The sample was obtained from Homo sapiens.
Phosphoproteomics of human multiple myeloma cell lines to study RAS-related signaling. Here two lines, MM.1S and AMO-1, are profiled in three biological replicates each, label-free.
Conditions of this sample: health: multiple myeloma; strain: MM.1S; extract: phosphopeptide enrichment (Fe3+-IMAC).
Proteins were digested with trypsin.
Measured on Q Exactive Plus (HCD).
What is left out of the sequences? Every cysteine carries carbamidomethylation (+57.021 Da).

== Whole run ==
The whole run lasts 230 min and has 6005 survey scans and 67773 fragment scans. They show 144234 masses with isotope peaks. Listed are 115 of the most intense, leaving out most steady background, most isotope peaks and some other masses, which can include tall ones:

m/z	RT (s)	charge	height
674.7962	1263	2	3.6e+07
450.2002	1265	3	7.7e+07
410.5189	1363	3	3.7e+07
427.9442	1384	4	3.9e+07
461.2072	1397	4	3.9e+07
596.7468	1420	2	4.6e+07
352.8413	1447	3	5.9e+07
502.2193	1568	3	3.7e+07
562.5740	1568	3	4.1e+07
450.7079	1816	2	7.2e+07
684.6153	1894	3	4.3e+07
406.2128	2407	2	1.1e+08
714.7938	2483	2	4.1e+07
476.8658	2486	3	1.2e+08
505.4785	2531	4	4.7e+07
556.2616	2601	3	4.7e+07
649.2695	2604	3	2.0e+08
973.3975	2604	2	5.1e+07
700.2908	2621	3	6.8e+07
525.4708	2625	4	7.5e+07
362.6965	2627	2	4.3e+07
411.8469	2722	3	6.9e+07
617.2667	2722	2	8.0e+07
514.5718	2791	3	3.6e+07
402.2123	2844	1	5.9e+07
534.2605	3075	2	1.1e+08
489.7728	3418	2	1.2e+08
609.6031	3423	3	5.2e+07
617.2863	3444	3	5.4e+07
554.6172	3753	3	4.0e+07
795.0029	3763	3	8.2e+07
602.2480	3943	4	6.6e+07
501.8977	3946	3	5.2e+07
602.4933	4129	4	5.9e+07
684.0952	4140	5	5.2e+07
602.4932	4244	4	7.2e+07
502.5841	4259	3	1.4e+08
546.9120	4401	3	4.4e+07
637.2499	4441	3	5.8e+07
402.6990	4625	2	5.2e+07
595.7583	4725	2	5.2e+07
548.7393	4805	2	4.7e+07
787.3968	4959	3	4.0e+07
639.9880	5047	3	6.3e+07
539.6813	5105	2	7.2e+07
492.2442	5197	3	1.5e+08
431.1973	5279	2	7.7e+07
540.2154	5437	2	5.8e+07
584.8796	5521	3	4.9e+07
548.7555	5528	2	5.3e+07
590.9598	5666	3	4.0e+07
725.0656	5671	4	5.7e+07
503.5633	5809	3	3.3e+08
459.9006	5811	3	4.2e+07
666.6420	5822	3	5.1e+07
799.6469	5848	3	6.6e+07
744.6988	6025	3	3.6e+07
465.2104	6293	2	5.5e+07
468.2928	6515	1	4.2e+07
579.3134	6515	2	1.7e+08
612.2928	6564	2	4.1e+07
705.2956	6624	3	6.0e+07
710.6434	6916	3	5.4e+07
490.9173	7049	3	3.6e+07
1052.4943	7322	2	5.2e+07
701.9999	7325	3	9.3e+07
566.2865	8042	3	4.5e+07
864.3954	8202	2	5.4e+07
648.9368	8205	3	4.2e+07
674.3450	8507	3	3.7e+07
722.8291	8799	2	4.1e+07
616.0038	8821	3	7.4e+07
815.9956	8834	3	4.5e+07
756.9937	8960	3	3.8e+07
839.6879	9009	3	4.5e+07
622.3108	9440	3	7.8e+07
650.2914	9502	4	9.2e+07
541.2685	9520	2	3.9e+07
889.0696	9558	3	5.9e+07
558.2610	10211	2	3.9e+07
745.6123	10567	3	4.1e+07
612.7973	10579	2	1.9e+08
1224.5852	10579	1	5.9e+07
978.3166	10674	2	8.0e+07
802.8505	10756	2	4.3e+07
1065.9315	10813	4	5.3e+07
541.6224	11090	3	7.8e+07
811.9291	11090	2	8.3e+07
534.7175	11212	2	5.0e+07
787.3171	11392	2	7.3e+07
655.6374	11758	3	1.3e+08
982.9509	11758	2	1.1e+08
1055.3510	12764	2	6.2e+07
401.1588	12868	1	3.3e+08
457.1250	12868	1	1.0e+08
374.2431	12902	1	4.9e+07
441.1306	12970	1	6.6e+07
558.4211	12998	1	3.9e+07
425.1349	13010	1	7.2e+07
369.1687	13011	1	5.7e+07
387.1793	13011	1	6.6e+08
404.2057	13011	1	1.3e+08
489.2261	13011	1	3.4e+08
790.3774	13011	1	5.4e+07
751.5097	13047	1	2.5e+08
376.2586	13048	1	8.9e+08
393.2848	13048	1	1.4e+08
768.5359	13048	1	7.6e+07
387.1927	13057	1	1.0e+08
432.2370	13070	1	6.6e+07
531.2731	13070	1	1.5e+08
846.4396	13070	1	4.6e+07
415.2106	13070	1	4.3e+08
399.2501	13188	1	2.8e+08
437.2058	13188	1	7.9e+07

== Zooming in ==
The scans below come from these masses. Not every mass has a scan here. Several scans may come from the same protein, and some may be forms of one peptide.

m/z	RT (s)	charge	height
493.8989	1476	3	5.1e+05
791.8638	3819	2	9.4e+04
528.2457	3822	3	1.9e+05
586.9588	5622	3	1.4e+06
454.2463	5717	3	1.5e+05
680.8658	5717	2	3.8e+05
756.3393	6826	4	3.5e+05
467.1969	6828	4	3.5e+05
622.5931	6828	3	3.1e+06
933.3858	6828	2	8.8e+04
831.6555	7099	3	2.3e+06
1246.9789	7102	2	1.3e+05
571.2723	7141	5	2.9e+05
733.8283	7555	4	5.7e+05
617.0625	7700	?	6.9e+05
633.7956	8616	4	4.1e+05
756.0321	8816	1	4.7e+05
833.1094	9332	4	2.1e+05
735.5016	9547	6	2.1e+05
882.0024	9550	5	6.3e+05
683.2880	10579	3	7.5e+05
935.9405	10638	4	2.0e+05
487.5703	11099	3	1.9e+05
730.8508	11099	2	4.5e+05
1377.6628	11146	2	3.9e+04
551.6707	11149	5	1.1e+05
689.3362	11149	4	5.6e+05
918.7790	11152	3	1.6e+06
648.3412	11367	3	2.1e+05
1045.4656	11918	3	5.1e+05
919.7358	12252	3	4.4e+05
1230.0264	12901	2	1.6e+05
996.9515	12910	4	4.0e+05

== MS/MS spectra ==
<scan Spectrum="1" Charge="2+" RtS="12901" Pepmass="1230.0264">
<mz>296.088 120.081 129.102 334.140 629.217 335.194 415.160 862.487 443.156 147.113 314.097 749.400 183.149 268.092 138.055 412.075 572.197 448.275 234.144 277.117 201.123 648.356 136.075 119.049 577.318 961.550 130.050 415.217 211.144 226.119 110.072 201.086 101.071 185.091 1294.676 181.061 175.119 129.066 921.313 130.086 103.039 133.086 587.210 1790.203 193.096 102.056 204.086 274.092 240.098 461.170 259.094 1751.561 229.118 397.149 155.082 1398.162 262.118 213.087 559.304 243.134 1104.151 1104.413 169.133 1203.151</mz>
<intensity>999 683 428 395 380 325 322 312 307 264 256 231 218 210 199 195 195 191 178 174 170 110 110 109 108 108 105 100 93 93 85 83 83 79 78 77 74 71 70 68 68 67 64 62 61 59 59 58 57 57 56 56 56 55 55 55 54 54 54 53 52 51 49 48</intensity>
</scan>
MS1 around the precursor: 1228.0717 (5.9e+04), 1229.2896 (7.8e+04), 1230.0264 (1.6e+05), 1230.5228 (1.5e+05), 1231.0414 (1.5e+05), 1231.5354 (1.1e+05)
Putative peptide: (ac)-SS(ph)DFEGYEQDFAVLTAEITSK, probability 50%; or (ac)-S(ph)SDFEGYEQDFAVLTAEITSK, probability 50%
The site of the modification is ambiguous.
Protein: Vesicle transport through interaction with t-SNAREs homolog 1A (VTI1A, Q96AJ9)
Matched peaks (top candidate):
120.08 imm F
129.10 y1-18
334.14 int(FEG)
335.19 y3
862.49 y8
147.11 y1
314.10 b3-98
749.40 y7
412.08 b3
448.28 y4
234.14 y2
648.36 y6
136.08 imm Y
577.32 y5
961.55 y9
130.05 b1
415.22 int(LTAE)
101.07 imm Q
1294.68 y12
130.09 y1-17
102.06 a1
461.17 b4-98
559.30 y5-18

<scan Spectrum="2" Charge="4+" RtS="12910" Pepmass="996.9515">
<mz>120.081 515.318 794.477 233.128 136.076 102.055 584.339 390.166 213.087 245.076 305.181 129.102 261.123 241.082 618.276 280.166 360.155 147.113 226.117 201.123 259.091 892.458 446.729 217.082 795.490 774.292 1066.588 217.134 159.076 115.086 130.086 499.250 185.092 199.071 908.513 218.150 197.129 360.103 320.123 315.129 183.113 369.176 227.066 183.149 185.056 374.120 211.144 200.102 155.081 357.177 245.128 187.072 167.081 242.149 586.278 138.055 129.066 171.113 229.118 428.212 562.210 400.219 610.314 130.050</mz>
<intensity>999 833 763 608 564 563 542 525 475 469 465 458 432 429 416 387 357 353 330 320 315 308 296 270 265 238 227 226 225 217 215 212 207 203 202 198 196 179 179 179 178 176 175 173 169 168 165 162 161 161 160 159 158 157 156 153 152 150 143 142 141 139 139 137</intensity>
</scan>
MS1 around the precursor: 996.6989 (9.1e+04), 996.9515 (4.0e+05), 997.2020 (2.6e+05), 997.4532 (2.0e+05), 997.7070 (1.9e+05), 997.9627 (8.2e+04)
Putative peptide: ADIGAASLS(ph)LFGDPYELDPFDSSEELSANPLS(ph)PLSAK as its M+1 isotope, probability 50%; or ADIGAASLSLFGDPYELDPFDS(ph)SEELSANPLS(ph)PLSAK as its M+1 isotope, probability 15%; or ADIGAASLSLFGDPYELDPFDSS(ph)EELSANPLS(ph)PLSAK as its M+1 isotope, probability 15%
The site of the modification is ambiguous.
Protein: PHD and RING finger domain-containing protein 1 (PHRF1, Q9P1Y6), if the peptide is right
Matched peaks (top candidate):
120.08 imm F
515.32 y5
794.48 y8-98
136.08 imm Y
102.06 imm E
584.34 y6-98
390.17 int(PYE)
305.18 y3
129.10 y1-18
618.28 int(PYELD)
360.16 int(DPF)
147.11 y1
201.12 y2-17
892.46 y8
446.73 y8^2
1066.59 y11-98
159.08 a2
130.09 y1-17
499.25 b6
908.51 y9-98
218.15 y2
320.12 int(FGD)
200.10 int(GAA)
357.18 b4
187.07 b2
242.15 int(IGA)
586.28 b7
428.21 b5
400.22 a5

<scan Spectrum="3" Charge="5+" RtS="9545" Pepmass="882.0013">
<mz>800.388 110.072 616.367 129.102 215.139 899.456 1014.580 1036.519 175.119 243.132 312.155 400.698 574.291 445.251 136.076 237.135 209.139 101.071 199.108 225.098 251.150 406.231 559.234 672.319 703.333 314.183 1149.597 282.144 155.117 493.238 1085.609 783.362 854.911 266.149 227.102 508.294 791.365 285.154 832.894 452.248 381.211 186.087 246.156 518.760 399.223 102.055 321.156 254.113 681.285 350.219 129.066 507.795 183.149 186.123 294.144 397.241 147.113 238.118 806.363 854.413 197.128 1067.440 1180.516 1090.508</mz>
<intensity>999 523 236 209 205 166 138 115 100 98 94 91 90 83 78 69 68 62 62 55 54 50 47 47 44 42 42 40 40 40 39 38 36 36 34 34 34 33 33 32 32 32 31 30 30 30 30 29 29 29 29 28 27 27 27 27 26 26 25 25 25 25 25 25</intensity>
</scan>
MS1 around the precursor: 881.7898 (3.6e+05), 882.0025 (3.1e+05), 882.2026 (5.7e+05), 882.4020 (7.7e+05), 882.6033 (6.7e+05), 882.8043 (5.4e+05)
Putative peptide: LES(ph)IDNHSSTGGQSDQGYGSKDELIKDDAEIHVPEEQAAR, probability 20%; or LESIDNHSS(ph)TGGQSDQGYGSKDELIKDDAEIHVPEEQAAR, probability 20%; or LESIDNHS(ph)STGGQSDQGYGSKDELIKDDAEIHVPEEQAAR, probability 20%; or LESIDNHSST(ph)GGQSDQGYGSKDELIKDDAEIHVPEEQAAR, probability 10%
The site of the modification is ambiguous.
Protein: a variant or close relative of DENN domain-containing protein 4C (DENND4C, Q5VZ89), if the peptide is right
Matched peaks (top candidate):
800.39 y7
110.07 imm H
215.14 a2
899.46 y8
1036.52 y9
175.12 y1
243.13 b2
312.16 b3-98
400.70 y7^2
574.29 y5
445.25 y4
136.08 imm Y
237.14 int(HV)
209.14 int(HV-28)
101.07 imm Q
199.11 int(PE-28)
225.10 int(HS)
251.15 int(IH)
703.33 y6
1149.60 y10
783.36 y7-17
854.91 y15^2 M+1
227.10 int(PE)
791.37 b7-98
186.09 int(GQ)
246.16 y2
518.76 y9^2
102.06 imm E
350.22 int(IHV)
854.41 y15^2
197.13 int(VP)
1180.52 b12-98

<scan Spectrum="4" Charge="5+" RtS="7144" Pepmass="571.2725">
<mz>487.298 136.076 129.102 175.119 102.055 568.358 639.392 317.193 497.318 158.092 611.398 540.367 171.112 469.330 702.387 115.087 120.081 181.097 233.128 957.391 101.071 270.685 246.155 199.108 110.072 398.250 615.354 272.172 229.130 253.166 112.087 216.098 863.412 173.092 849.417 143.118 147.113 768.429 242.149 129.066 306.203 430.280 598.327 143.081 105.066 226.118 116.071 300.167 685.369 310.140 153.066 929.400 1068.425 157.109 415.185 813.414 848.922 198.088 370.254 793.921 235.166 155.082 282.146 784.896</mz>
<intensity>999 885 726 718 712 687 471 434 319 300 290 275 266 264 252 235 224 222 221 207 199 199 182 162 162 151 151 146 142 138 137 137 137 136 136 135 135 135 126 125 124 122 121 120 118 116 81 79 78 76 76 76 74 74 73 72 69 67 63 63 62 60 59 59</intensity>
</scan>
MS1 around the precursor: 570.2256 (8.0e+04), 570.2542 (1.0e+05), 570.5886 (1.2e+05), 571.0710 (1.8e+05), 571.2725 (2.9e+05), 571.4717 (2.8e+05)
Putative peptide: LRGAVAAEGAS(ph)DTEREEPTESQGLAAR as its M+1 isotope, probability 65%; or LRGAVAAEGASDT(ph)EREEPTESQGLAAR as its M+1 isotope, probability 15%; or LRGAVAAEGASDTEREEPT(ph)ESQGLAAR as its M+1 isotope, probability 10%
The site of the modification is ambiguous.
Protein: PHD and RING finger domain-containing protein 1 (PHRF1, Q9P1Y6)
Matched peaks (top candidate):
487.30 y5
175.12 y1
102.06 imm E
568.36 b6
639.39 b7
317.19 y3
497.32 b5
158.09 y1-17
611.40 a7
171.11 int(AV)
702.39 y7
115.09 int(AA-28)
181.10 int(PT-18)
101.07 imm Q
246.16 y2
199.11 int(PT)
398.25 b4
615.35 y6
229.13 y2-17
253.17 b2-17
112.09 imm R-17
216.10 int(SQ)
143.12 int(AV-28)
768.43 b8
242.15 int(AVA)
129.07 int(GA)
430.28 y4
598.33 y6-17
143.08 int(AA)
300.17 y3-17
157.11 y1-18
415.19 int(PTES)
813.41 y8-18
198.09 int(SQ-18)
370.25 a4

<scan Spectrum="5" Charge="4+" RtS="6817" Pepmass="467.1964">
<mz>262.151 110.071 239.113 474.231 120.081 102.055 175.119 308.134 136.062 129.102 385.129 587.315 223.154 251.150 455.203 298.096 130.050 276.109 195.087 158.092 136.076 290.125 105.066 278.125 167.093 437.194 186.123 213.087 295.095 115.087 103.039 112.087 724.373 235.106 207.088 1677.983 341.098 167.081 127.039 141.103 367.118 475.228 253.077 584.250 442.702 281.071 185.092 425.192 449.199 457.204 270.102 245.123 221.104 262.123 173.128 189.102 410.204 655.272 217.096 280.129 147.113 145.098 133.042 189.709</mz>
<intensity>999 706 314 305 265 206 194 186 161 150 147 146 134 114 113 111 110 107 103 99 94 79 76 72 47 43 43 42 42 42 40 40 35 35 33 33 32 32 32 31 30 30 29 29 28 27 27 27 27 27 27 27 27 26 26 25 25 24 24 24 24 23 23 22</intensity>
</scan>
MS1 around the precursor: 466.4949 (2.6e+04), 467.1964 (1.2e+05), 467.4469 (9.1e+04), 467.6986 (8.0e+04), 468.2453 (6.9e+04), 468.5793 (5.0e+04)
Putative peptide: THS(ph)FENVSCHLPDSR, probability 90%; or THSFENVS(ph)CHLPDSR, probability 5%
The site of the modification is ambiguous.
Protein: DENN domain-containing protein 4C (DENND4C, Q5VZ89)
Matched peaks (top candidate):
262.15 y2
110.07 imm H
239.11 b2
474.23 y4
120.08 imm F
102.06 imm E
175.12 y1
308.13 b3-98
385.13 int(SCH)
587.32 y5
223.15 int(HL-28)
251.15 int(HL)
455.20 b4-98
298.10 int(CH)
158.09 y1-17
213.09 int(PD)
112.09 imm R-17
724.37 y6
367.12 int(SCH-18)
584.25 b5-98
442.70 y7^2
185.09 int(PD-28)
457.20 y4-17
270.10 int(CH-28)
245.12 y2-17
221.10 b2-18
133.04 imm C(cam)

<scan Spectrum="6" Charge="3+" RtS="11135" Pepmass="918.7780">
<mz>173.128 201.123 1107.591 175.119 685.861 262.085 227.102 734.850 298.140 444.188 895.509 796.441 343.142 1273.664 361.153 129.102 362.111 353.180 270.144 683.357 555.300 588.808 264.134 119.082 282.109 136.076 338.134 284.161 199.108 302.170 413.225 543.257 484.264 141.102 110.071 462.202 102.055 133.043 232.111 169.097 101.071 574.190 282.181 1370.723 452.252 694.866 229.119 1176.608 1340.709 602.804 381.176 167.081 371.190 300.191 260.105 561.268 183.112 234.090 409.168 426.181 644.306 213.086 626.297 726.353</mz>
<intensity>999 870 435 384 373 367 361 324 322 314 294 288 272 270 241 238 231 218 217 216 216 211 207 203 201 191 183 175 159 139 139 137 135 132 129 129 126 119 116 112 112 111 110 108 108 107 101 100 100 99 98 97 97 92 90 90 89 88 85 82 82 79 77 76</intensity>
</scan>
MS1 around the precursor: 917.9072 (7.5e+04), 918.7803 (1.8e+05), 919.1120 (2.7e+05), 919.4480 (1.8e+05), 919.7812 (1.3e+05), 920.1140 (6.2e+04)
Putative peptide: TVTCVTVVEPEAPPS(ph)PDVLQAATHR, probability 99%
Protein: PHD and RING finger domain-containing protein 1 (PHRF1, Q9P1Y6)
Matched peaks:
173.13 a2
201.12 b2
1107.59 y10
175.12 y1
685.86 y13-98^2
262.09 int(TC)
227.10 int(EP)
734.85 y13^2
298.14 int(PEA)
444.19 b4-18
895.51 y8
796.44 y7
343.14 int(VTC-18)
1273.66 y12-98
361.15 int(VTC)
362.11 int(PPS(ph))
683.36 y6
555.30 y5
588.81 y11-98^2
284.16 b3-18
199.11 int(EP-28)
302.17 b3
413.23 y3
543.26 b5-18
484.26 y4
141.10 int(AP-28)
110.07 imm H
462.20 b4
102.06 imm E
133.04 imm C(cam)
232.11 int(CV-28)
169.10 int(AP)
101.07 imm Q
574.19 int(PPS(ph)PD)
282.18 int(VTV-18)
1370.72 y13-98
229.12 int(VE)
1176.61 y11-98
300.19 int(VTV)
260.11 int(CV)
561.27 b5
183.11 b2-18
234.09 int(TC-28)
644.31 b6-18
213.09 int(PD)

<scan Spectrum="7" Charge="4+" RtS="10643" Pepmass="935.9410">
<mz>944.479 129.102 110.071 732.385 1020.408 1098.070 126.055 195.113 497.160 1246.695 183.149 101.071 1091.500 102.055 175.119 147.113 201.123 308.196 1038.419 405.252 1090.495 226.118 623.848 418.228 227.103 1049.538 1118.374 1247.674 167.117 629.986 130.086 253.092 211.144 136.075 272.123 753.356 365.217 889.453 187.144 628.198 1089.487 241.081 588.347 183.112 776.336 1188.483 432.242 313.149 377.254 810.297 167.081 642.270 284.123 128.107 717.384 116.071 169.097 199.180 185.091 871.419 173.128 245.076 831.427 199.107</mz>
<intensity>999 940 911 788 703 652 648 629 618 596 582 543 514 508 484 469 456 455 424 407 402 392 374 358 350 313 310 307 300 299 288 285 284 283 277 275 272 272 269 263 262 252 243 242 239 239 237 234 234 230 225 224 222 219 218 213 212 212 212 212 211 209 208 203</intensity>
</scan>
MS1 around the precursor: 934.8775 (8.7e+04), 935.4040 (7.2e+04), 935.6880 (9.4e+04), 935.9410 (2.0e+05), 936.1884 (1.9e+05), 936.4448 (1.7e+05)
Putative peptide: EVS(ph)LMHDEDPSQPPPLPEGTQEPHLLRPDAAEK as its M+1 isotope, probability 85%
Protein: PHD and RING finger domain-containing protein 1 (PHRF1, Q9P1Y6)
Matched peaks:
944.48 y17^2
129.10 y1-18
110.07 imm H
732.39 y20^3
1098.07 y20^2
497.16 int(HDED)
1246.70 y11
101.07 imm Q
102.06 a1
147.11 y1
201.12 a2
308.20 int(PPL)
1038.42 b9-98
405.25 int(PPPL)
623.85 y11^2
418.23 y4
1049.54 y19^2
1118.37 b9-18
629.99 y17^3
130.09 y1-17
272.12 int(AAE)
313.15 int(PSQ)
642.27 int(PEGTQE)
284.12 int(PEG)
831.43 y15^2

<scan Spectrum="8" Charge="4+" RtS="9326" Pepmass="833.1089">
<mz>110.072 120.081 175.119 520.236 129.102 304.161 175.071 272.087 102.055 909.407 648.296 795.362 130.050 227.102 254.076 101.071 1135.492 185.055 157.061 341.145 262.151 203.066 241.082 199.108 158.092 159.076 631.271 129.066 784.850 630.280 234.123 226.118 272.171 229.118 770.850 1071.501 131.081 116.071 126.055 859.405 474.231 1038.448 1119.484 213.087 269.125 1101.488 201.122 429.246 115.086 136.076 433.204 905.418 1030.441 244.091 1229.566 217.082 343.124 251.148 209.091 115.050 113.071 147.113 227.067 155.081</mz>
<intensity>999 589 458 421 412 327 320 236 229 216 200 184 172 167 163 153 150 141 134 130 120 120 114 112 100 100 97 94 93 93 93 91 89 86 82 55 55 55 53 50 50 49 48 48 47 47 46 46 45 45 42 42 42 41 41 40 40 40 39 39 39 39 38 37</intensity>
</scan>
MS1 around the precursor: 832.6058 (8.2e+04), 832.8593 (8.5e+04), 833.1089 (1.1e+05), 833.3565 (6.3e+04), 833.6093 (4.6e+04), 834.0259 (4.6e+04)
Putative peptide: DSSASVDNRELEQHIQTS(ph)DPENFQSEER as its M+2 isotope, probability 65%; or DSSASVDNRELEQHIQT(ph)SDPENFQSEER as its M+2 isotope, probability 25%
The site of the modification is ambiguous.
Protein: Ubiquitin carboxyl-terminal hydrolase 47 (USP47, Q96K76)
Matched peaks (top candidate):
110.07 imm H
120.08 imm F
175.12 y1
520.24 y4
304.16 y2
175.07 a2
272.09 b3-18
102.06 imm E
909.41 y7
648.30 y5
795.36 y6
227.10 int(PE)
101.07 imm Q
1135.49 y9
185.06 b2-18
341.15 int(PEN)
203.07 b2
199.11 int(PE-28)
158.09 y1-17
159.08 int(SA)
631.27 y5-17
784.85 b14^2
630.28 y5-18
131.08 int(SA-28)
1038.45 y8
213.09 int(DP)
433.20 y3
905.42 b16^2
1030.44 b18-18^2
244.09 int(EN)
217.08 int(SE)
343.12 b4-18
251.15 int(HI)
209.09 int(PE-18)

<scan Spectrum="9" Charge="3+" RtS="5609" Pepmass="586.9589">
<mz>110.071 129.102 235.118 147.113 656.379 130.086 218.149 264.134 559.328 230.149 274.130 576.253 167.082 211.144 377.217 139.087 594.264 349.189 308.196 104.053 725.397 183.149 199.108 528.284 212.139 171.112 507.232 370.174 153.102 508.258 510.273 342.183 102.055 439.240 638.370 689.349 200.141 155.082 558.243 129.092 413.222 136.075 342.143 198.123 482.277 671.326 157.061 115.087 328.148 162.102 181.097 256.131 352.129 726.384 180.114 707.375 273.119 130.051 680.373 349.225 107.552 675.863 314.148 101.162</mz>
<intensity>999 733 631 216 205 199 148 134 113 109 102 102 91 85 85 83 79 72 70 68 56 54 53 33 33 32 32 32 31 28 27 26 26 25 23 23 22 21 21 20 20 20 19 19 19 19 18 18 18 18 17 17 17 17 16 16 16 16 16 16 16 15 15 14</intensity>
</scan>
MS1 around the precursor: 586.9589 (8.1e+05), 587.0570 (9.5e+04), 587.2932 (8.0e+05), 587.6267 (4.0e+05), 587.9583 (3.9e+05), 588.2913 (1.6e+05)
Putative peptide: HPTGNSITKS(ph)PPLMAK, probability 85%; or HPTGNSIT(ph)KSPPLMAK, probability 10%
The site of the modification is ambiguous.
Protein: DENN domain-containing protein 4C (DENND4C, Q5VZ89)
Matched peaks (top candidate):
110.07 imm H
129.10 y1-18
235.12 b2
147.11 y1
656.38 y6
130.09 y1-17
218.15 y2
559.33 y5
230.15 int(TK)
576.25 b6-18
211.14 int(PL)
594.26 b6
349.19 y3
308.20 int(PPL)
104.05 imm M
725.40 y7-98
183.15 int(PL-28)
199.11 int(PT)
212.14 int(TK-18)
171.11 int(PT-28)
507.23 b5
370.17 int(PTGN)
510.27 int(PPLMA)
342.18 int(PLM)
439.24 int(PPLM)
200.14 y2-18
413.22 int(PLMA)
181.10 int(PT-18)
256.13 int(PTG)
273.12 int(TGN)

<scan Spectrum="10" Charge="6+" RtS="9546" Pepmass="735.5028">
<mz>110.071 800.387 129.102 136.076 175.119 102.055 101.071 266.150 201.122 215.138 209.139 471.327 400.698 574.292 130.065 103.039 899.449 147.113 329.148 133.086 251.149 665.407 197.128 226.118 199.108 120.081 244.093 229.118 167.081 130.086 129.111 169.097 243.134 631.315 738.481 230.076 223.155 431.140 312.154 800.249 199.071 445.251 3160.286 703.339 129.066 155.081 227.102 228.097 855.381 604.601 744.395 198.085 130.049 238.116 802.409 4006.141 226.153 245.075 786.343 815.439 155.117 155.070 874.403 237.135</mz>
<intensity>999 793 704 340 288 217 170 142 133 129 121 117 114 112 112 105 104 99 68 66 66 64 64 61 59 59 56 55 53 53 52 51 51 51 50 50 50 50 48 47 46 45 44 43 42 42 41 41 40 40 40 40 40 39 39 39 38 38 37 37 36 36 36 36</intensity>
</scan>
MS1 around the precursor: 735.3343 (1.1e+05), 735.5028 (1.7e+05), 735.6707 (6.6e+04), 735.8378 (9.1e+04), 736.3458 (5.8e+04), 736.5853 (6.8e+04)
Putative peptide: LES(ph)IDNHSSTGGQSDQGYGSKDELIKDDAEIHVPEEQAAR as its M+2 isotope, probability 15%; or LESIDNHSSTGGQSDQGYGS(ph)KDELIKDDAEIHVPEEQAAR as its M+2 isotope, probability 10%; or LESIDNHSSTGGQS(ph)DQGYGSKDELIKDDAEIHVPEEQAAR as its M+2 isotope, probability 10%; or LESIDNHSS(ph)TGGQSDQGYGSKDELIKDDAEIHVPEEQAAR as its M+2 isotope, probability 10%
The site of the modification is ambiguous.
Protein: a variant or close relative of DENN domain-containing protein 4C (DENND4C, Q5VZ89), if the peptide is right
Matched peaks (top candidate):
110.07 imm H
800.39 y7
136.08 imm Y
175.12 y1
102.06 imm E
101.07 imm Q
201.12 int(ID-28)
215.14 a2
209.14 int(HV-28)
400.70 y7^2
574.29 y5
899.45 y8
251.15 int(IH)
197.13 int(VP)
199.11 int(PE-28)
244.09 int(DQ)
229.12 int(ID)
129.11 imm R
243.13 b2
631.32 y11-17^2
230.08 int(DN)
223.16 int(IH-28)
431.14 int(DDAE)
312.15 b3-98
445.25 y4
703.34 y6
227.10 int(PE)
245.08 int(DE)
237.14 int(HV)

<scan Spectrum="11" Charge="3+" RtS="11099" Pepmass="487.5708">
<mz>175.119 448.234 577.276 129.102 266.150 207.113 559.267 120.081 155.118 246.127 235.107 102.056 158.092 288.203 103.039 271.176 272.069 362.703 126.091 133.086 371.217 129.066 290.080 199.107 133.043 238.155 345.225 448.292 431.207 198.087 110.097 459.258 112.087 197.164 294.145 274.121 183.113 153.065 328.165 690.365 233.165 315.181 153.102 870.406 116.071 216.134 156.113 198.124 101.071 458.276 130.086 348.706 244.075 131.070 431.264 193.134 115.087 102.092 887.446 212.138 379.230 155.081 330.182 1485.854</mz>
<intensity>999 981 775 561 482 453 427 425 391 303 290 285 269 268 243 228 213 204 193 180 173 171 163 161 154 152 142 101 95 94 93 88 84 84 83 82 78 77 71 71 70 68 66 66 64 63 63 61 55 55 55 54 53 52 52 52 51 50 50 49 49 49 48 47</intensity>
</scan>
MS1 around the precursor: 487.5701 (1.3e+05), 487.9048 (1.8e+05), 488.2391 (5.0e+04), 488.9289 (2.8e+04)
Putative peptide: KSFLQS(ph)LECLR, probability 99%
Protein: Uncharacterized protein C11orf96 (C11orf96, Q7Z7L8)
Matched peaks:
175.12 y1
448.23 y3
577.28 y4
207.11 int(SF-28)
559.27 y4-18
120.08 imm F
246.13 int(CL-28)
235.11 int(SF)
102.06 imm E
158.09 y1-17
288.20 y2
271.18 y2-17
272.07 int(EC-18)
290.08 int(EC)
199.11 b2-17
133.04 imm C(cam)
431.21 y3-17
459.26 b4-17
112.09 imm R-17
274.12 int(CL)
690.37 y5
216.13 b2
198.12 b2-18
101.07 imm Q
458.28 b4-18
887.45 y7-98

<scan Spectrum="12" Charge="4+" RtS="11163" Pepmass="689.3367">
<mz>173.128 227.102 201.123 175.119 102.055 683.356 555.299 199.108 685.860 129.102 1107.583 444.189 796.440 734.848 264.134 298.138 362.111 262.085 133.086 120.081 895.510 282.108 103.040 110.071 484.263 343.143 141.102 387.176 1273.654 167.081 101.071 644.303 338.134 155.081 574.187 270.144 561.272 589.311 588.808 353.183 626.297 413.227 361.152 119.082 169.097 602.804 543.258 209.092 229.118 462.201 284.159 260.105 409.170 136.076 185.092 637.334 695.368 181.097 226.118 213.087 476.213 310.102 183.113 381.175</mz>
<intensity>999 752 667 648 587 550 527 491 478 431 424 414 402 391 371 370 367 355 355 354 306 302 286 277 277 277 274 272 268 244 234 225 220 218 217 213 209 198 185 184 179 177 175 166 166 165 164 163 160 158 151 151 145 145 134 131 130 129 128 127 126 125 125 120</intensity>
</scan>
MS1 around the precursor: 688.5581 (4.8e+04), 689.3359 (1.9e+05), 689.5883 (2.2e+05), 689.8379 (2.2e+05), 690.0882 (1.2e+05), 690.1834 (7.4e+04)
The same neutral mass as scan 6, at another charge and at about the same time. Recurring here: that scan's y3, y4, y5, y6, y7, y8, y10 and y13^2.
Putative peptide: TVTCVTVVEPEAPPS(ph)PDVLQAATHR, probability 99%
Protein: PHD and RING finger domain-containing protein 1 (PHRF1, Q9P1Y6)
Matched peaks:
173.13 a2
227.10 int(EP)
201.12 b2
175.12 y1
102.06 imm E
683.36 y6
555.30 y5
199.11 int(EP-28)
685.86 y13-98^2
1107.58 y10
444.19 b4-18
796.44 y7
734.85 y13^2
298.14 int(PEA)
362.11 int(PPS(ph))
262.09 int(TC)
895.51 y8
110.07 imm H
484.26 y4
343.14 int(VTC-18)
141.10 int(AP-28)
1273.65 y12-98
101.07 imm Q
644.30 b6-18
574.19 int(PPS(ph)PD)
561.27 b5
589.31 y11-98^2 M+1
588.81 y11-98^2
413.23 y3
361.15 int(VTC)
169.10 int(AP)
543.26 b5-18
209.09 int(EP-18)
229.12 int(VE)
462.20 b4
284.16 b3-18
260.11 int(CV)
185.09 int(PD-28)
637.33 y12-98^2
213.09 int(PD)
183.11 b2-18

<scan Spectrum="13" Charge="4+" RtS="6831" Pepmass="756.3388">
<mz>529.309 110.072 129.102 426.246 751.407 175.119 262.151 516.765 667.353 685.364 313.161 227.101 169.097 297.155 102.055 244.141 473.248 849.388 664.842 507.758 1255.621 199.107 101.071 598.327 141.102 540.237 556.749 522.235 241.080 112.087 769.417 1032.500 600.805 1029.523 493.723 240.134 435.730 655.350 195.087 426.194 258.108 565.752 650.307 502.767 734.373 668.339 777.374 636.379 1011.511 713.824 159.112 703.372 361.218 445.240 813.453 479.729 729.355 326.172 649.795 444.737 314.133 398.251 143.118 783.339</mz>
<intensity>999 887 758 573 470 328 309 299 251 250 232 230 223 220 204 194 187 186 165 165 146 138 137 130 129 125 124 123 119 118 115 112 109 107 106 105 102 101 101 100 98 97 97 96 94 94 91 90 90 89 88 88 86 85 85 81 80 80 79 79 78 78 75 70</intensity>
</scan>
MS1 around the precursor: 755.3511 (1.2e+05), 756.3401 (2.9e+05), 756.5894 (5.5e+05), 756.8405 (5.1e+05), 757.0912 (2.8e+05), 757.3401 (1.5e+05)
Putative peptide: RSS(ph)LPLDHGSPAQENPESEKSS(ph)PAVSR, probability 80%; or RS(ph)SLPLDHGSPAQENPESEKSS(ph)PAVSR, probability 10%
The site of the modification is ambiguous.
Protein: DENN domain-containing protein 4C (DENND4C, Q5VZ89)
Matched peaks (top candidate):
529.31 y5
110.07 imm H
426.25 b4-98
751.41 b7-98
175.12 y1
262.15 y2
516.77 b10-98^2
685.36 y7-98
313.16 b3-98
227.10 int(PE)
169.10 int(PA)
297.16 int(PAQ)
102.06 imm E
244.14 b2
473.25 b9-98^2
849.39 b7
664.84 b13-98^2
1255.62 y12-98
199.11 int(PE-28)
101.07 imm Q
598.33 y6-98
141.10 int(PA-28)
540.24 int(PAQEN)
556.75 b10-18^2
522.24 b9^2
112.09 imm R-17
600.81 b12-98^2
1029.52 y10-98
493.72 b8^2
195.09 int(HG)
426.19 int(PAQE)
258.11 int(QE)
565.75 b10^2
636.38 b6-98
713.82 b13^2
361.22 y3
445.24 b8-98^2 M+1
813.45 y8-98
729.36 b14-98^2
326.17 int(PLD)
649.80 b12^2
444.74 b8-98^2
314.13 int(PES)
783.34 y7

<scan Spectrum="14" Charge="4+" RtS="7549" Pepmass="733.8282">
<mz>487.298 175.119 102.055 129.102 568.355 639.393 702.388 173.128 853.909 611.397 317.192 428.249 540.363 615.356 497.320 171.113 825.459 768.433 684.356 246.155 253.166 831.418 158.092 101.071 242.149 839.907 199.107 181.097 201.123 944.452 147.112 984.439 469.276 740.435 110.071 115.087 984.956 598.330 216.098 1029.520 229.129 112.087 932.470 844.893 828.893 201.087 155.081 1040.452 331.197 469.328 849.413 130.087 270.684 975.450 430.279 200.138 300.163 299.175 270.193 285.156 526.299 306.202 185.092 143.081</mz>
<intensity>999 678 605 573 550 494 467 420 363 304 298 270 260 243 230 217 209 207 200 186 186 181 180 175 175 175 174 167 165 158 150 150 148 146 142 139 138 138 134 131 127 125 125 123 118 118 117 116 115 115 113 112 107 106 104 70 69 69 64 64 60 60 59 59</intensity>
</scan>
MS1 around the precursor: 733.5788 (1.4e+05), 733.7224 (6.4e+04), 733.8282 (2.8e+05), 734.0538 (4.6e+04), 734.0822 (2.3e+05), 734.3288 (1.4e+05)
Putative peptide: LRGAVAAEGAS(ph)DT(ph)EREEPTESQGLAAR as its M+1 isotope, probability 95%
Protein: PHD and RING finger domain-containing protein 1 (PHRF1, Q9P1Y6)
Matched peaks:
487.30 y5
175.12 y1
102.06 imm E
568.36 b6
639.39 b7
702.39 y7
611.40 a7
317.19 y3
540.36 a6
615.36 y6
497.32 b5
171.11 int(AV)
825.46 b9
768.43 b8
246.16 y2
253.17 b2-17
831.42 y8
158.09 y1-17
101.07 imm Q
242.15 int(AVA)
199.11 int(PT)
181.10 int(PT-18)
740.44 a8
115.09 int(AA-28)
598.33 y6-17
216.10 int(SQ)
1029.52 y10
229.13 y2-17
112.09 imm R-17
932.47 y9
201.09 int(AE)
430.28 y4
300.16 y3-17
270.19 b2
143.08 int(AA)

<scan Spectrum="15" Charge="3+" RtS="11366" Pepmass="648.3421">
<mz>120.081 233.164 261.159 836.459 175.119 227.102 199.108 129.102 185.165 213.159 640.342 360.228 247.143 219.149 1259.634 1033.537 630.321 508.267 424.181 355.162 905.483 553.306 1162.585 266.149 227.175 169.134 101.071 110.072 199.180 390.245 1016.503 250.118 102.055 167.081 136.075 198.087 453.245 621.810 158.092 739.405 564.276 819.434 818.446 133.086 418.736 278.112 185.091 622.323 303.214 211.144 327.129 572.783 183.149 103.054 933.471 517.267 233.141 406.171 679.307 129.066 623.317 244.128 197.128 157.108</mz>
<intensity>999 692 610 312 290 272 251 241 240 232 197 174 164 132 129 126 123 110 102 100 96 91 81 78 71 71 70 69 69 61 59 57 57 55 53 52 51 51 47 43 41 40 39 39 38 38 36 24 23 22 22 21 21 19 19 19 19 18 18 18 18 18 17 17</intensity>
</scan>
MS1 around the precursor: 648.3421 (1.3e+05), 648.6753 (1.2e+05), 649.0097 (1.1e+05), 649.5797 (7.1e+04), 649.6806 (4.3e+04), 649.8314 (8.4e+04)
Putative peptide: LFVLLPEQS(ph)PVSYSKR, probability 99%
Protein: Ubiquitin carboxyl-terminal hydrolase 47 (USP47, Q96K76)
Matched peaks:
120.08 imm F
233.16 a2
261.16 b2
836.46 y7
175.12 y1
227.10 int(PE)
199.11 int(PE-28)
185.17 int(VL-28)
213.16 int(VL)
640.34 y5
360.23 b3
247.14 int(FV)
219.15 int(FV-28)
1259.63 y11-98
1033.54 y9-98
630.32 y11-98^2
355.16 int(PEQ)
905.48 y8-98
553.31 y4
1162.59 y10-98
227.18 int(LL)
169.13 int(PV-28)
101.07 imm Q
199.18 int(LL-28)
390.25 y3
102.06 imm E
136.08 imm Y
453.25 y8-98^2
158.09 y1-17
739.41 y6
819.43 y7-17
818.45 y7-18
418.74 y7^2
622.32 y5-18
303.21 y2
211.14 int(LP)
183.15 int(LP-28)
517.27 y9-98^2
679.31 y11^2
623.32 y5-17
197.13 int(PV)
157.11 y1-18

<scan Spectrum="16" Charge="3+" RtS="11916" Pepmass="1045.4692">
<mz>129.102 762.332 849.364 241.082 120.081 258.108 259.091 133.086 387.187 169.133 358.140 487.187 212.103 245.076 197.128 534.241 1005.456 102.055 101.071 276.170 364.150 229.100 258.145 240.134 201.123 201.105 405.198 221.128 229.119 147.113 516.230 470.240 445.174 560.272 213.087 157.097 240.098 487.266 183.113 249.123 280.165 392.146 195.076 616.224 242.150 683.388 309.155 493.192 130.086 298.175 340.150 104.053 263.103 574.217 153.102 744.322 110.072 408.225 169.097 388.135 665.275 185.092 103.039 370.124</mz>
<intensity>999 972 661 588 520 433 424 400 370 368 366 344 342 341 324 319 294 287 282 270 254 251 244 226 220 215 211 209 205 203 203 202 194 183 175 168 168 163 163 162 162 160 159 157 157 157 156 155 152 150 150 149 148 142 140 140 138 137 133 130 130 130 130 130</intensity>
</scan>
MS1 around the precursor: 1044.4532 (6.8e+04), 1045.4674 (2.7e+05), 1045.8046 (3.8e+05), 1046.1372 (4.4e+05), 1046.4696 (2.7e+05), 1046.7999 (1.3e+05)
Putative peptide: FKT(ph)QPVTFDEIQEVEEEGVSPMEEEK, probability 80%; or FKTQPVT(ph)FDEIQEVEEEGVSPMEEEK, probability 5%
The site of the modification is ambiguous.
Protein: Uncharacterized protein C11orf96 (C11orf96, Q7Z7L8)
Matched peaks (top candidate):
129.10 y1-18
762.33 y6
849.36 y7
120.08 imm F
387.19 y3-18
358.14 int(PME)
487.19 int(PMEE)
534.24 y4
1005.46 y9
102.06 imm E
101.07 imm Q
276.17 b2
364.15 int(TFD)
258.15 y2-18
405.20 y3
147.11 y1
516.23 y4-18
445.17 int(SPME)
560.27 int(PVTFD)
487.27 b4-98
280.17 int(PVT-18)
392.15 int(FDE)
616.22 int(PMEEE)
683.39 b6-98
493.19 int(TFDE)
130.09 y1-17
298.18 int(PVT)
104.05 imm M
744.32 y6-18
388.14 int(EEE)
665.28 y5
370.12 int(EEE-18)

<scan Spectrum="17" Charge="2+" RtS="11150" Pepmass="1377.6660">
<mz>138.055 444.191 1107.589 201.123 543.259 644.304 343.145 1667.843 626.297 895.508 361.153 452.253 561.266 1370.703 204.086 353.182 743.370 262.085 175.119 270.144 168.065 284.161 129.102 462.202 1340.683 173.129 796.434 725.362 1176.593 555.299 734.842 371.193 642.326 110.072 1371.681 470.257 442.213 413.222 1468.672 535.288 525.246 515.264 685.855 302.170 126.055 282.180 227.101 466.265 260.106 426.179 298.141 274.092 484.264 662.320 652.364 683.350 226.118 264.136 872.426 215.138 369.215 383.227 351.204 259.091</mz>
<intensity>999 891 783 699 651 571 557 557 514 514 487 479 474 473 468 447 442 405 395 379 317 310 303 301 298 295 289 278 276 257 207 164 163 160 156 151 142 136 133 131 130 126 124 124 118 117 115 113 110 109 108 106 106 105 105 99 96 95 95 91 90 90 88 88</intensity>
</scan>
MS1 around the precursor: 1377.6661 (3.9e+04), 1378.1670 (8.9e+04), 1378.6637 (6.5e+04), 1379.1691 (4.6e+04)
The same neutral mass as scan 12, at another charge and at about the same time. The peaks in common include that scan's y3, y4, y5, y6, y7, y8, y10 and y13^2.
Putative peptide: TVTCVTVVEPEAPPS(ph)PDVLQAATHR, probability 99%
Protein: PHD and RING finger domain-containing protein 1 (PHRF1, Q9P1Y6)
Matched peaks:
444.19 b4-18
1107.59 y10
201.12 b2
543.26 b5-18
644.30 b6-18
343.15 int(VTC-18)
1667.84 y16-98
895.51 y8
361.15 int(VTC)
561.27 b5
1370.70 y13-98
743.37 b7-18
262.09 int(TC)
175.12 y1
284.16 b3-18
462.20 b4
173.13 a2
796.43 y7
1176.59 y11-98
555.30 y5
734.84 y13^2
110.07 imm H
413.22 y3
1468.67 y13
685.86 y13-98^2
302.17 b3
227.10 int(EP)
260.11 int(CV)
298.14 int(PEA)
484.26 y4
662.32 b6
683.35 y6

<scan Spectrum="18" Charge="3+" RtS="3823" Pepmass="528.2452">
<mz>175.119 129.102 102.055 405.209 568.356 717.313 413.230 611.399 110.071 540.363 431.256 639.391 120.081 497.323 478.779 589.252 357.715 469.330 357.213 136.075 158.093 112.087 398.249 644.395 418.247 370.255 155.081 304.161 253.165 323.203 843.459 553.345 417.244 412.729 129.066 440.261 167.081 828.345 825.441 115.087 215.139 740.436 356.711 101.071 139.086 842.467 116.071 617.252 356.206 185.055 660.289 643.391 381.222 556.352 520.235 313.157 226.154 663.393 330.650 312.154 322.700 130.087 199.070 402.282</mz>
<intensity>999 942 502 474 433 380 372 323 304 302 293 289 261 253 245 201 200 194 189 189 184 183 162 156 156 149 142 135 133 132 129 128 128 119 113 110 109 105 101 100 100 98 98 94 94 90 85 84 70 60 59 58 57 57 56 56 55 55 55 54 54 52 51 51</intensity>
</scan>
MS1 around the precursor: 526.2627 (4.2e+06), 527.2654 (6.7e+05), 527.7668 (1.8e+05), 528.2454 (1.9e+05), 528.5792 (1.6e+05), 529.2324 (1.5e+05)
Putative peptide: LRGAVAAEGAS(ph)DTER, probability 99%
Protein: PHD and RING finger domain-containing protein 1 (PHRF1, Q9P1Y6)
Matched peaks:
175.12 y1
102.06 imm E
405.21 y3
568.36 b6
717.31 y7-98
413.23 b9^2
611.40 a7
540.36 a6
639.39 b7
497.32 b5
589.25 y5-98
158.09 y1-17
112.09 imm R-17
398.25 b4
370.26 a4
304.16 y2
253.17 b2-17
660.29 y6-98
381.22 b4-17
520.24 y4
330.65 y6-98^2

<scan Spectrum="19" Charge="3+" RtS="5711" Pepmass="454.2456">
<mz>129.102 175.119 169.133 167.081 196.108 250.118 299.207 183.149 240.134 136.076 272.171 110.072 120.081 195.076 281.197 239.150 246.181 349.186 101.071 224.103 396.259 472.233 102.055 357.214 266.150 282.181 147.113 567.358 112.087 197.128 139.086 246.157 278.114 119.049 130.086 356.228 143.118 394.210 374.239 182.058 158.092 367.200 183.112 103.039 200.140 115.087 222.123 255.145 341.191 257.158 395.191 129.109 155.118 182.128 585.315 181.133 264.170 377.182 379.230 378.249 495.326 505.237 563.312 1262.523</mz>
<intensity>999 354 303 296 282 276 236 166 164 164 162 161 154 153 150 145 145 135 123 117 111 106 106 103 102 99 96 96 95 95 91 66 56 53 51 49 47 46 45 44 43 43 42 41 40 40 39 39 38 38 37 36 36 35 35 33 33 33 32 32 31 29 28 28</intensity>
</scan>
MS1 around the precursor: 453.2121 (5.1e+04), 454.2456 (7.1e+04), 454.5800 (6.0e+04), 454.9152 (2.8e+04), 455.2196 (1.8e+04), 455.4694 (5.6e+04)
Putative peptide: KAVPVES(ph)PVQKV, probability 99%
Protein: Adenosine 3'-phospho 5'-phosphosulfate transporter 1 (SLC35B2, Q8TB61)
Matched peaks:
299.21 b3
281.20 b3-18
246.18 y2
101.07 imm Q
396.26 b4
102.06 imm E
357.21 y3-17
282.18 b3-17
356.23 y3-18
374.24 y3
183.11 b2-17
200.14 b2
182.13 b2-18
379.23 b4-17
378.25 b4-18
495.33 b5

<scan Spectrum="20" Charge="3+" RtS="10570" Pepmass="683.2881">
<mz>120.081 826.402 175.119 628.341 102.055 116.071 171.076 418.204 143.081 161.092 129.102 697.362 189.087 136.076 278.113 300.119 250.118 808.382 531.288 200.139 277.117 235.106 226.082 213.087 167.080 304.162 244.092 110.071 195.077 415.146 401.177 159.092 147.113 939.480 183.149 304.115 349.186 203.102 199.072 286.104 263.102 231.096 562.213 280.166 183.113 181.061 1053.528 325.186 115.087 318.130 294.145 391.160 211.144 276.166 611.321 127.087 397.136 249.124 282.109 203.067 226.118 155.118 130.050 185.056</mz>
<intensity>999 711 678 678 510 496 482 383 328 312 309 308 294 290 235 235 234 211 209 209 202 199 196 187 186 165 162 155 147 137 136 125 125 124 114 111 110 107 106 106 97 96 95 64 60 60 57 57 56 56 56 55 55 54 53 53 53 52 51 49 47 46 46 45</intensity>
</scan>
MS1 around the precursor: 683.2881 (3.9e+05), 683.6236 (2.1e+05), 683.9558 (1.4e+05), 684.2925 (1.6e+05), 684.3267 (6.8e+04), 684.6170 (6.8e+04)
Putative peptide: STETSDFENIES(ph)PLNER, probability 99%
Protein: Ubiquitin carboxyl-terminal hydrolase 47 (USP47, Q96K76)
Matched peaks:
120.08 imm F
826.40 y7-98
175.12 y1
628.34 y5
102.06 imm E
171.08 b2-18
418.20 y3
161.09 a2
697.36 y6-98
189.09 b2
300.12 b3-18
531.29 y4
277.12 int(FE)
235.11 int(DF-28)
226.08 int(EN-18)
213.09 int(TE-18)
304.16 y2
244.09 int(EN)
401.18 y3-17
183.15 int(PL-28)
304.12 int(TSD)
349.19 y6-98^2
203.10 int(TE-28)
286.10 int(TSD-18)
263.10 int(DF)
231.10 int(TE)
1053.53 y9-98
325.19 int(PLN)
318.13 b3
391.16 int(FEN)
211.14 int(PL)
249.12 int(FE-28)
203.07 int(SD)
185.06 int(SD-18)

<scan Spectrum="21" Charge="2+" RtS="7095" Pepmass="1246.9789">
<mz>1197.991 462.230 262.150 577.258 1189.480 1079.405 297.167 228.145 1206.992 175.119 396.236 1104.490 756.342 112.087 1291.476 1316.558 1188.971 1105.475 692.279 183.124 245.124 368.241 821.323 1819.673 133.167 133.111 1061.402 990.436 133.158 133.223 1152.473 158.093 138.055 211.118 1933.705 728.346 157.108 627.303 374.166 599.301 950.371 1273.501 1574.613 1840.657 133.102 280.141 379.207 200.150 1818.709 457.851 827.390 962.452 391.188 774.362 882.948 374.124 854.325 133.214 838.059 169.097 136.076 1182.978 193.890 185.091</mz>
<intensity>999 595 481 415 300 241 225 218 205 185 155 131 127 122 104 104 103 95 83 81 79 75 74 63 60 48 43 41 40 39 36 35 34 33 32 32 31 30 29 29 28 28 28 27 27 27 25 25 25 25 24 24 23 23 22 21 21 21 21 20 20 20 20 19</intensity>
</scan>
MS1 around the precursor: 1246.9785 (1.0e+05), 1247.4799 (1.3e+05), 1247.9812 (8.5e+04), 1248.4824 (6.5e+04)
Putative peptide: RAS(ph)VCAEAYNPDEEEDDAESR, probability 99%
Protein: cAMP-dependent protein kinase type II-beta regulatory subunit (PRKAR2B, P31323)
Matched peaks:
1197.99 parent-98^2
462.23 y4
262.15 y2
577.26 y5
1079.41 y9
297.17 b3-98
228.15 b2
175.12 y1
396.24 b4-98
1104.49 b10-98
756.34 b7-98
112.09 imm R-17
1291.48 y11
1316.56 b12-98
692.28 y6
245.12 y2-17
821.32 y7
1061.40 y9-18
990.44 b9-98
158.09 y1-17
211.12 b2-17
157.11 y1-18
627.30 b6-98
374.17 y3-17
950.37 y8
1273.50 y11-18
200.15 a2
1818.71 b16-98
827.39 b8-98
391.19 y3
854.33 b7
136.08 imm Y

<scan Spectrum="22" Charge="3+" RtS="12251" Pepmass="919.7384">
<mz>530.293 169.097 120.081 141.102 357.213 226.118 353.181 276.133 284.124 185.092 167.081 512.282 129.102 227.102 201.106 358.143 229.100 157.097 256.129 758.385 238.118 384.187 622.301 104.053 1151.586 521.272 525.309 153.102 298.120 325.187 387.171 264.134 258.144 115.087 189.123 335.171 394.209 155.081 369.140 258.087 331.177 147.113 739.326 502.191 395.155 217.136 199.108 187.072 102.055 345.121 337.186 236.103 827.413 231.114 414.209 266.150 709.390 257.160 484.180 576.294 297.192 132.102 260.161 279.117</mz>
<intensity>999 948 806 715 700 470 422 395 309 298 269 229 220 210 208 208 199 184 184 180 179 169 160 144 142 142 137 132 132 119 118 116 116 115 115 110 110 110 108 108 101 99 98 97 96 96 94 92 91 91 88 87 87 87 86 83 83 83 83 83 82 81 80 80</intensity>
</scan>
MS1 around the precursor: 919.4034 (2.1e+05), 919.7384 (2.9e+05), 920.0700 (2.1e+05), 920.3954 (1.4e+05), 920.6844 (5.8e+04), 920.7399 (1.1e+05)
Putative peptide: GAFMLEPEGMSPMEPAGVS(ph)PMPGTQK as its M+1 isotope, probability 80%
Protein: Condensin-2 complex subunit H2 (NCAPH2, Q6IBW4), if the peptide is right
Matched peaks:
530.29 y5
120.08 imm F
226.12 int(PAG)
276.13 b3
284.12 int(PEG)
512.28 y5-18
129.10 y1-18
358.14 int(PME)
256.13 int(PGT)
758.39 y7
238.12 int(PGT-18)
384.19 int(PGTQ)
104.05 imm M
1151.59 y12-98
325.19 int(PAGV)
387.17 int(MPGT)
258.14 y2-17
147.11 y1
102.06 imm E
827.41 y8-98
414.21 y8-98^2
257.16 y2-18
576.29 y12-98^2

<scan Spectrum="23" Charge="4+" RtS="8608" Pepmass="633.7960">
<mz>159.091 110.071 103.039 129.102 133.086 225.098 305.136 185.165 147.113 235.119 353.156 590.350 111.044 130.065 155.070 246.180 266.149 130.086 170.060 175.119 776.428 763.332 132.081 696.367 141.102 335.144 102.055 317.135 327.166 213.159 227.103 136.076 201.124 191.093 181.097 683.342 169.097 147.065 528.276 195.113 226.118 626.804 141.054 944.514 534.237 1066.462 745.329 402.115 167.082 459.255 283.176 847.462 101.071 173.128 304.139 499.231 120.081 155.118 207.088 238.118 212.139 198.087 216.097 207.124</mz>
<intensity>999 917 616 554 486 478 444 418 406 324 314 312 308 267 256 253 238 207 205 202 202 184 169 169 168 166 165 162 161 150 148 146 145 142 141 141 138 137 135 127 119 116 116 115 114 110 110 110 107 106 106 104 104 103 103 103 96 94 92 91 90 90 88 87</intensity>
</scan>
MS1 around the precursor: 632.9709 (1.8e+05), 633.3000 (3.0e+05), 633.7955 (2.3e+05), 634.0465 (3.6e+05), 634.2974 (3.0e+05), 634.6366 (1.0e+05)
Putative peptide: HSQPSPEPHS(ph)PTEPPAWGSSIVK, probability 70%; or HSQPSPEPHSPT(ph)EPPAWGSSIVK, probability 15%; or HSQPS(ph)PEPHSPTEPPAWGSSIVK, probability 10%
The site of the modification is ambiguous.
Protein: DENN domain-containing protein 4C (DENND4C, Q5VZ89)
Matched peaks (top candidate):
159.09 imm W
110.07 imm H
129.10 y1-18
225.10 b2
147.11 y1
353.16 b3
590.35 y6
246.18 y2
266.15 int(PPA)
130.09 y1-17
776.43 y7
763.33 b7
335.14 b3-18
102.06 imm E
944.51 y9
1066.46 b10-98
745.33 b7-18
402.12 int(PHS(ph))
847.46 y8
101.07 imm Q
499.23 b9^2
207.09 b2-18

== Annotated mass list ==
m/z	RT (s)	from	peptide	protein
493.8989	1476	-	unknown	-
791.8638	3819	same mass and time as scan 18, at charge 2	LRGAVAAEGAS(ph)DTER	PHRF1
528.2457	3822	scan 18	LRGAVAAEGAS(ph)DTER	PHRF1
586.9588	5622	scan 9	HPTGNSITKS(ph)PPLMAK (site uncertain)	DENND4C
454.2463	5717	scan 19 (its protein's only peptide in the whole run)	KAVPVES(ph)PVQKV	SLC35B2 (rests on one peptide)
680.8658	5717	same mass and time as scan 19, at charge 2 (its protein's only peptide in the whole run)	KAVPVES(ph)PVQKV	SLC35B2 (rests on one peptide)
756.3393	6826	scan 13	RSS(ph)LPLDHGSPAQENPESEKSS(ph)PAVSR (site uncertain)	DENND4C
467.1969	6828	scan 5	THS(ph)FENVSCHLPDSR (site uncertain)	DENND4C
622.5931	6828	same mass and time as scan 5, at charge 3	THS(ph)FENVSCHLPDSR (site uncertain)	DENND4C
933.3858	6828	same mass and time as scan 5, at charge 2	THS(ph)FENVSCHLPDSR (site uncertain)	DENND4C
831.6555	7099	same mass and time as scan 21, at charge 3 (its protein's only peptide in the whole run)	RAS(ph)VCAEAYNPDEEEDDAESR	PRKAR2B (rests on one peptide)
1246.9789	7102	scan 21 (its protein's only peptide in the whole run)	RAS(ph)VCAEAYNPDEEEDDAESR	PRKAR2B (rests on one peptide)
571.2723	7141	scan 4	LRGAVAAEGAS(ph)DTEREEPTESQGLAAR as its M+1 isotope (site uncertain)	PHRF1
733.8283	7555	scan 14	LRGAVAAEGAS(ph)DT(ph)EREEPTESQGLAAR as its M+1 isotope	PHRF1
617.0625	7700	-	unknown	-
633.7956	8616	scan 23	HSQPSPEPHS(ph)PTEPPAWGSSIVK (site uncertain)	DENND4C
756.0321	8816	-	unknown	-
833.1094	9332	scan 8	DSSASVDNRELEQHIQTS(ph)DPENFQSEER as its M+2 isotope (site uncertain)	USP47
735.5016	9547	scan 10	LES(ph)IDNHSSTGGQSDQGYGSKDELIKDDAEIHVPEEQAAR as its M+2 isotope (only a guess)	a variant or close relative of DENND4C, if the peptide is right
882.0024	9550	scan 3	LES(ph)IDNHSSTGGQSDQGYGSKDELIKDDAEIHVPEEQAAR (only a guess)	a variant or close relative of DENND4C, if the peptide is right
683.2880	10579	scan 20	STETSDFENIES(ph)PLNER	USP47
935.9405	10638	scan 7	EVS(ph)LMHDEDPSQPPPLPEGTQEPHLLRPDAAEK as its M+1 isotope	PHRF1
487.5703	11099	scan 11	KSFLQS(ph)LECLR	C11orf96
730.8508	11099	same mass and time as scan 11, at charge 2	KSFLQS(ph)LECLR	C11orf96
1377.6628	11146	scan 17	TVTCVTVVEPEAPPS(ph)PDVLQAATHR	PHRF1
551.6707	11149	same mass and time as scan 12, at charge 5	TVTCVTVVEPEAPPS(ph)PDVLQAATHR	PHRF1
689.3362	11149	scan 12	TVTCVTVVEPEAPPS(ph)PDVLQAATHR	PHRF1
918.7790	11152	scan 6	TVTCVTVVEPEAPPS(ph)PDVLQAATHR	PHRF1
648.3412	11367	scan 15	LFVLLPEQS(ph)PVSYSKR	USP47
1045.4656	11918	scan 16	FKT(ph)QPVTFDEIQEVEEEGVSPMEEEK (site uncertain)	C11orf96
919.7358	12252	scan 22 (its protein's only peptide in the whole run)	GAFMLEPEGMSPMEPAGVS(ph)PMPGTQK as its M+1 isotope (uncertain)	NCAPH2, if the peptide is right (rests on one peptide)
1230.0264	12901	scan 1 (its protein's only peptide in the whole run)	(ac)-SS(ph)DFEGYEQDFAVLTAEITSK (site uncertain)	VTI1A (rests on one peptide)
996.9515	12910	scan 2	ADIGAASLS(ph)LFGDPYELDPFDSSEELSANPLS(ph)PLSAK as its M+1 isotope (uncertain)	PHRF1, if the peptide is right

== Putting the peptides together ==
- Scans 4, 6, 7, 12, 14, 17 and 18: 4 peptides of PHD and RING finger domain-containing protein 1 (PHRF1, Q9P1Y6). These scans cover residues 905-931, 959-983 and 1322-1354 of its 1649 residues. Scan 2 may belong here too.
- Scans 5, 9, 13 and 23: 4 peptides of DENN domain-containing protein 4C (DENND4C, Q5VZ89). These scans cover residues 732-747, 964-986, 1097-1111 and 1276-1302 of its 1909 residues. Scans 3 and 10 may belong here too.
- Scans 8, 15 and 20: 3 peptides of Ubiquitin carboxyl-terminal hydrolase 47 (USP47, Q96K76). These scans cover residues 824-839 and 899-943 of its 1375 residues.
- Scans 11 and 16: 2 peptides of Uncharacterized protein C11orf96 (C11orf96, Q7Z7L8). These scans cover residues 53-78 and 81-91 of its 122 residues.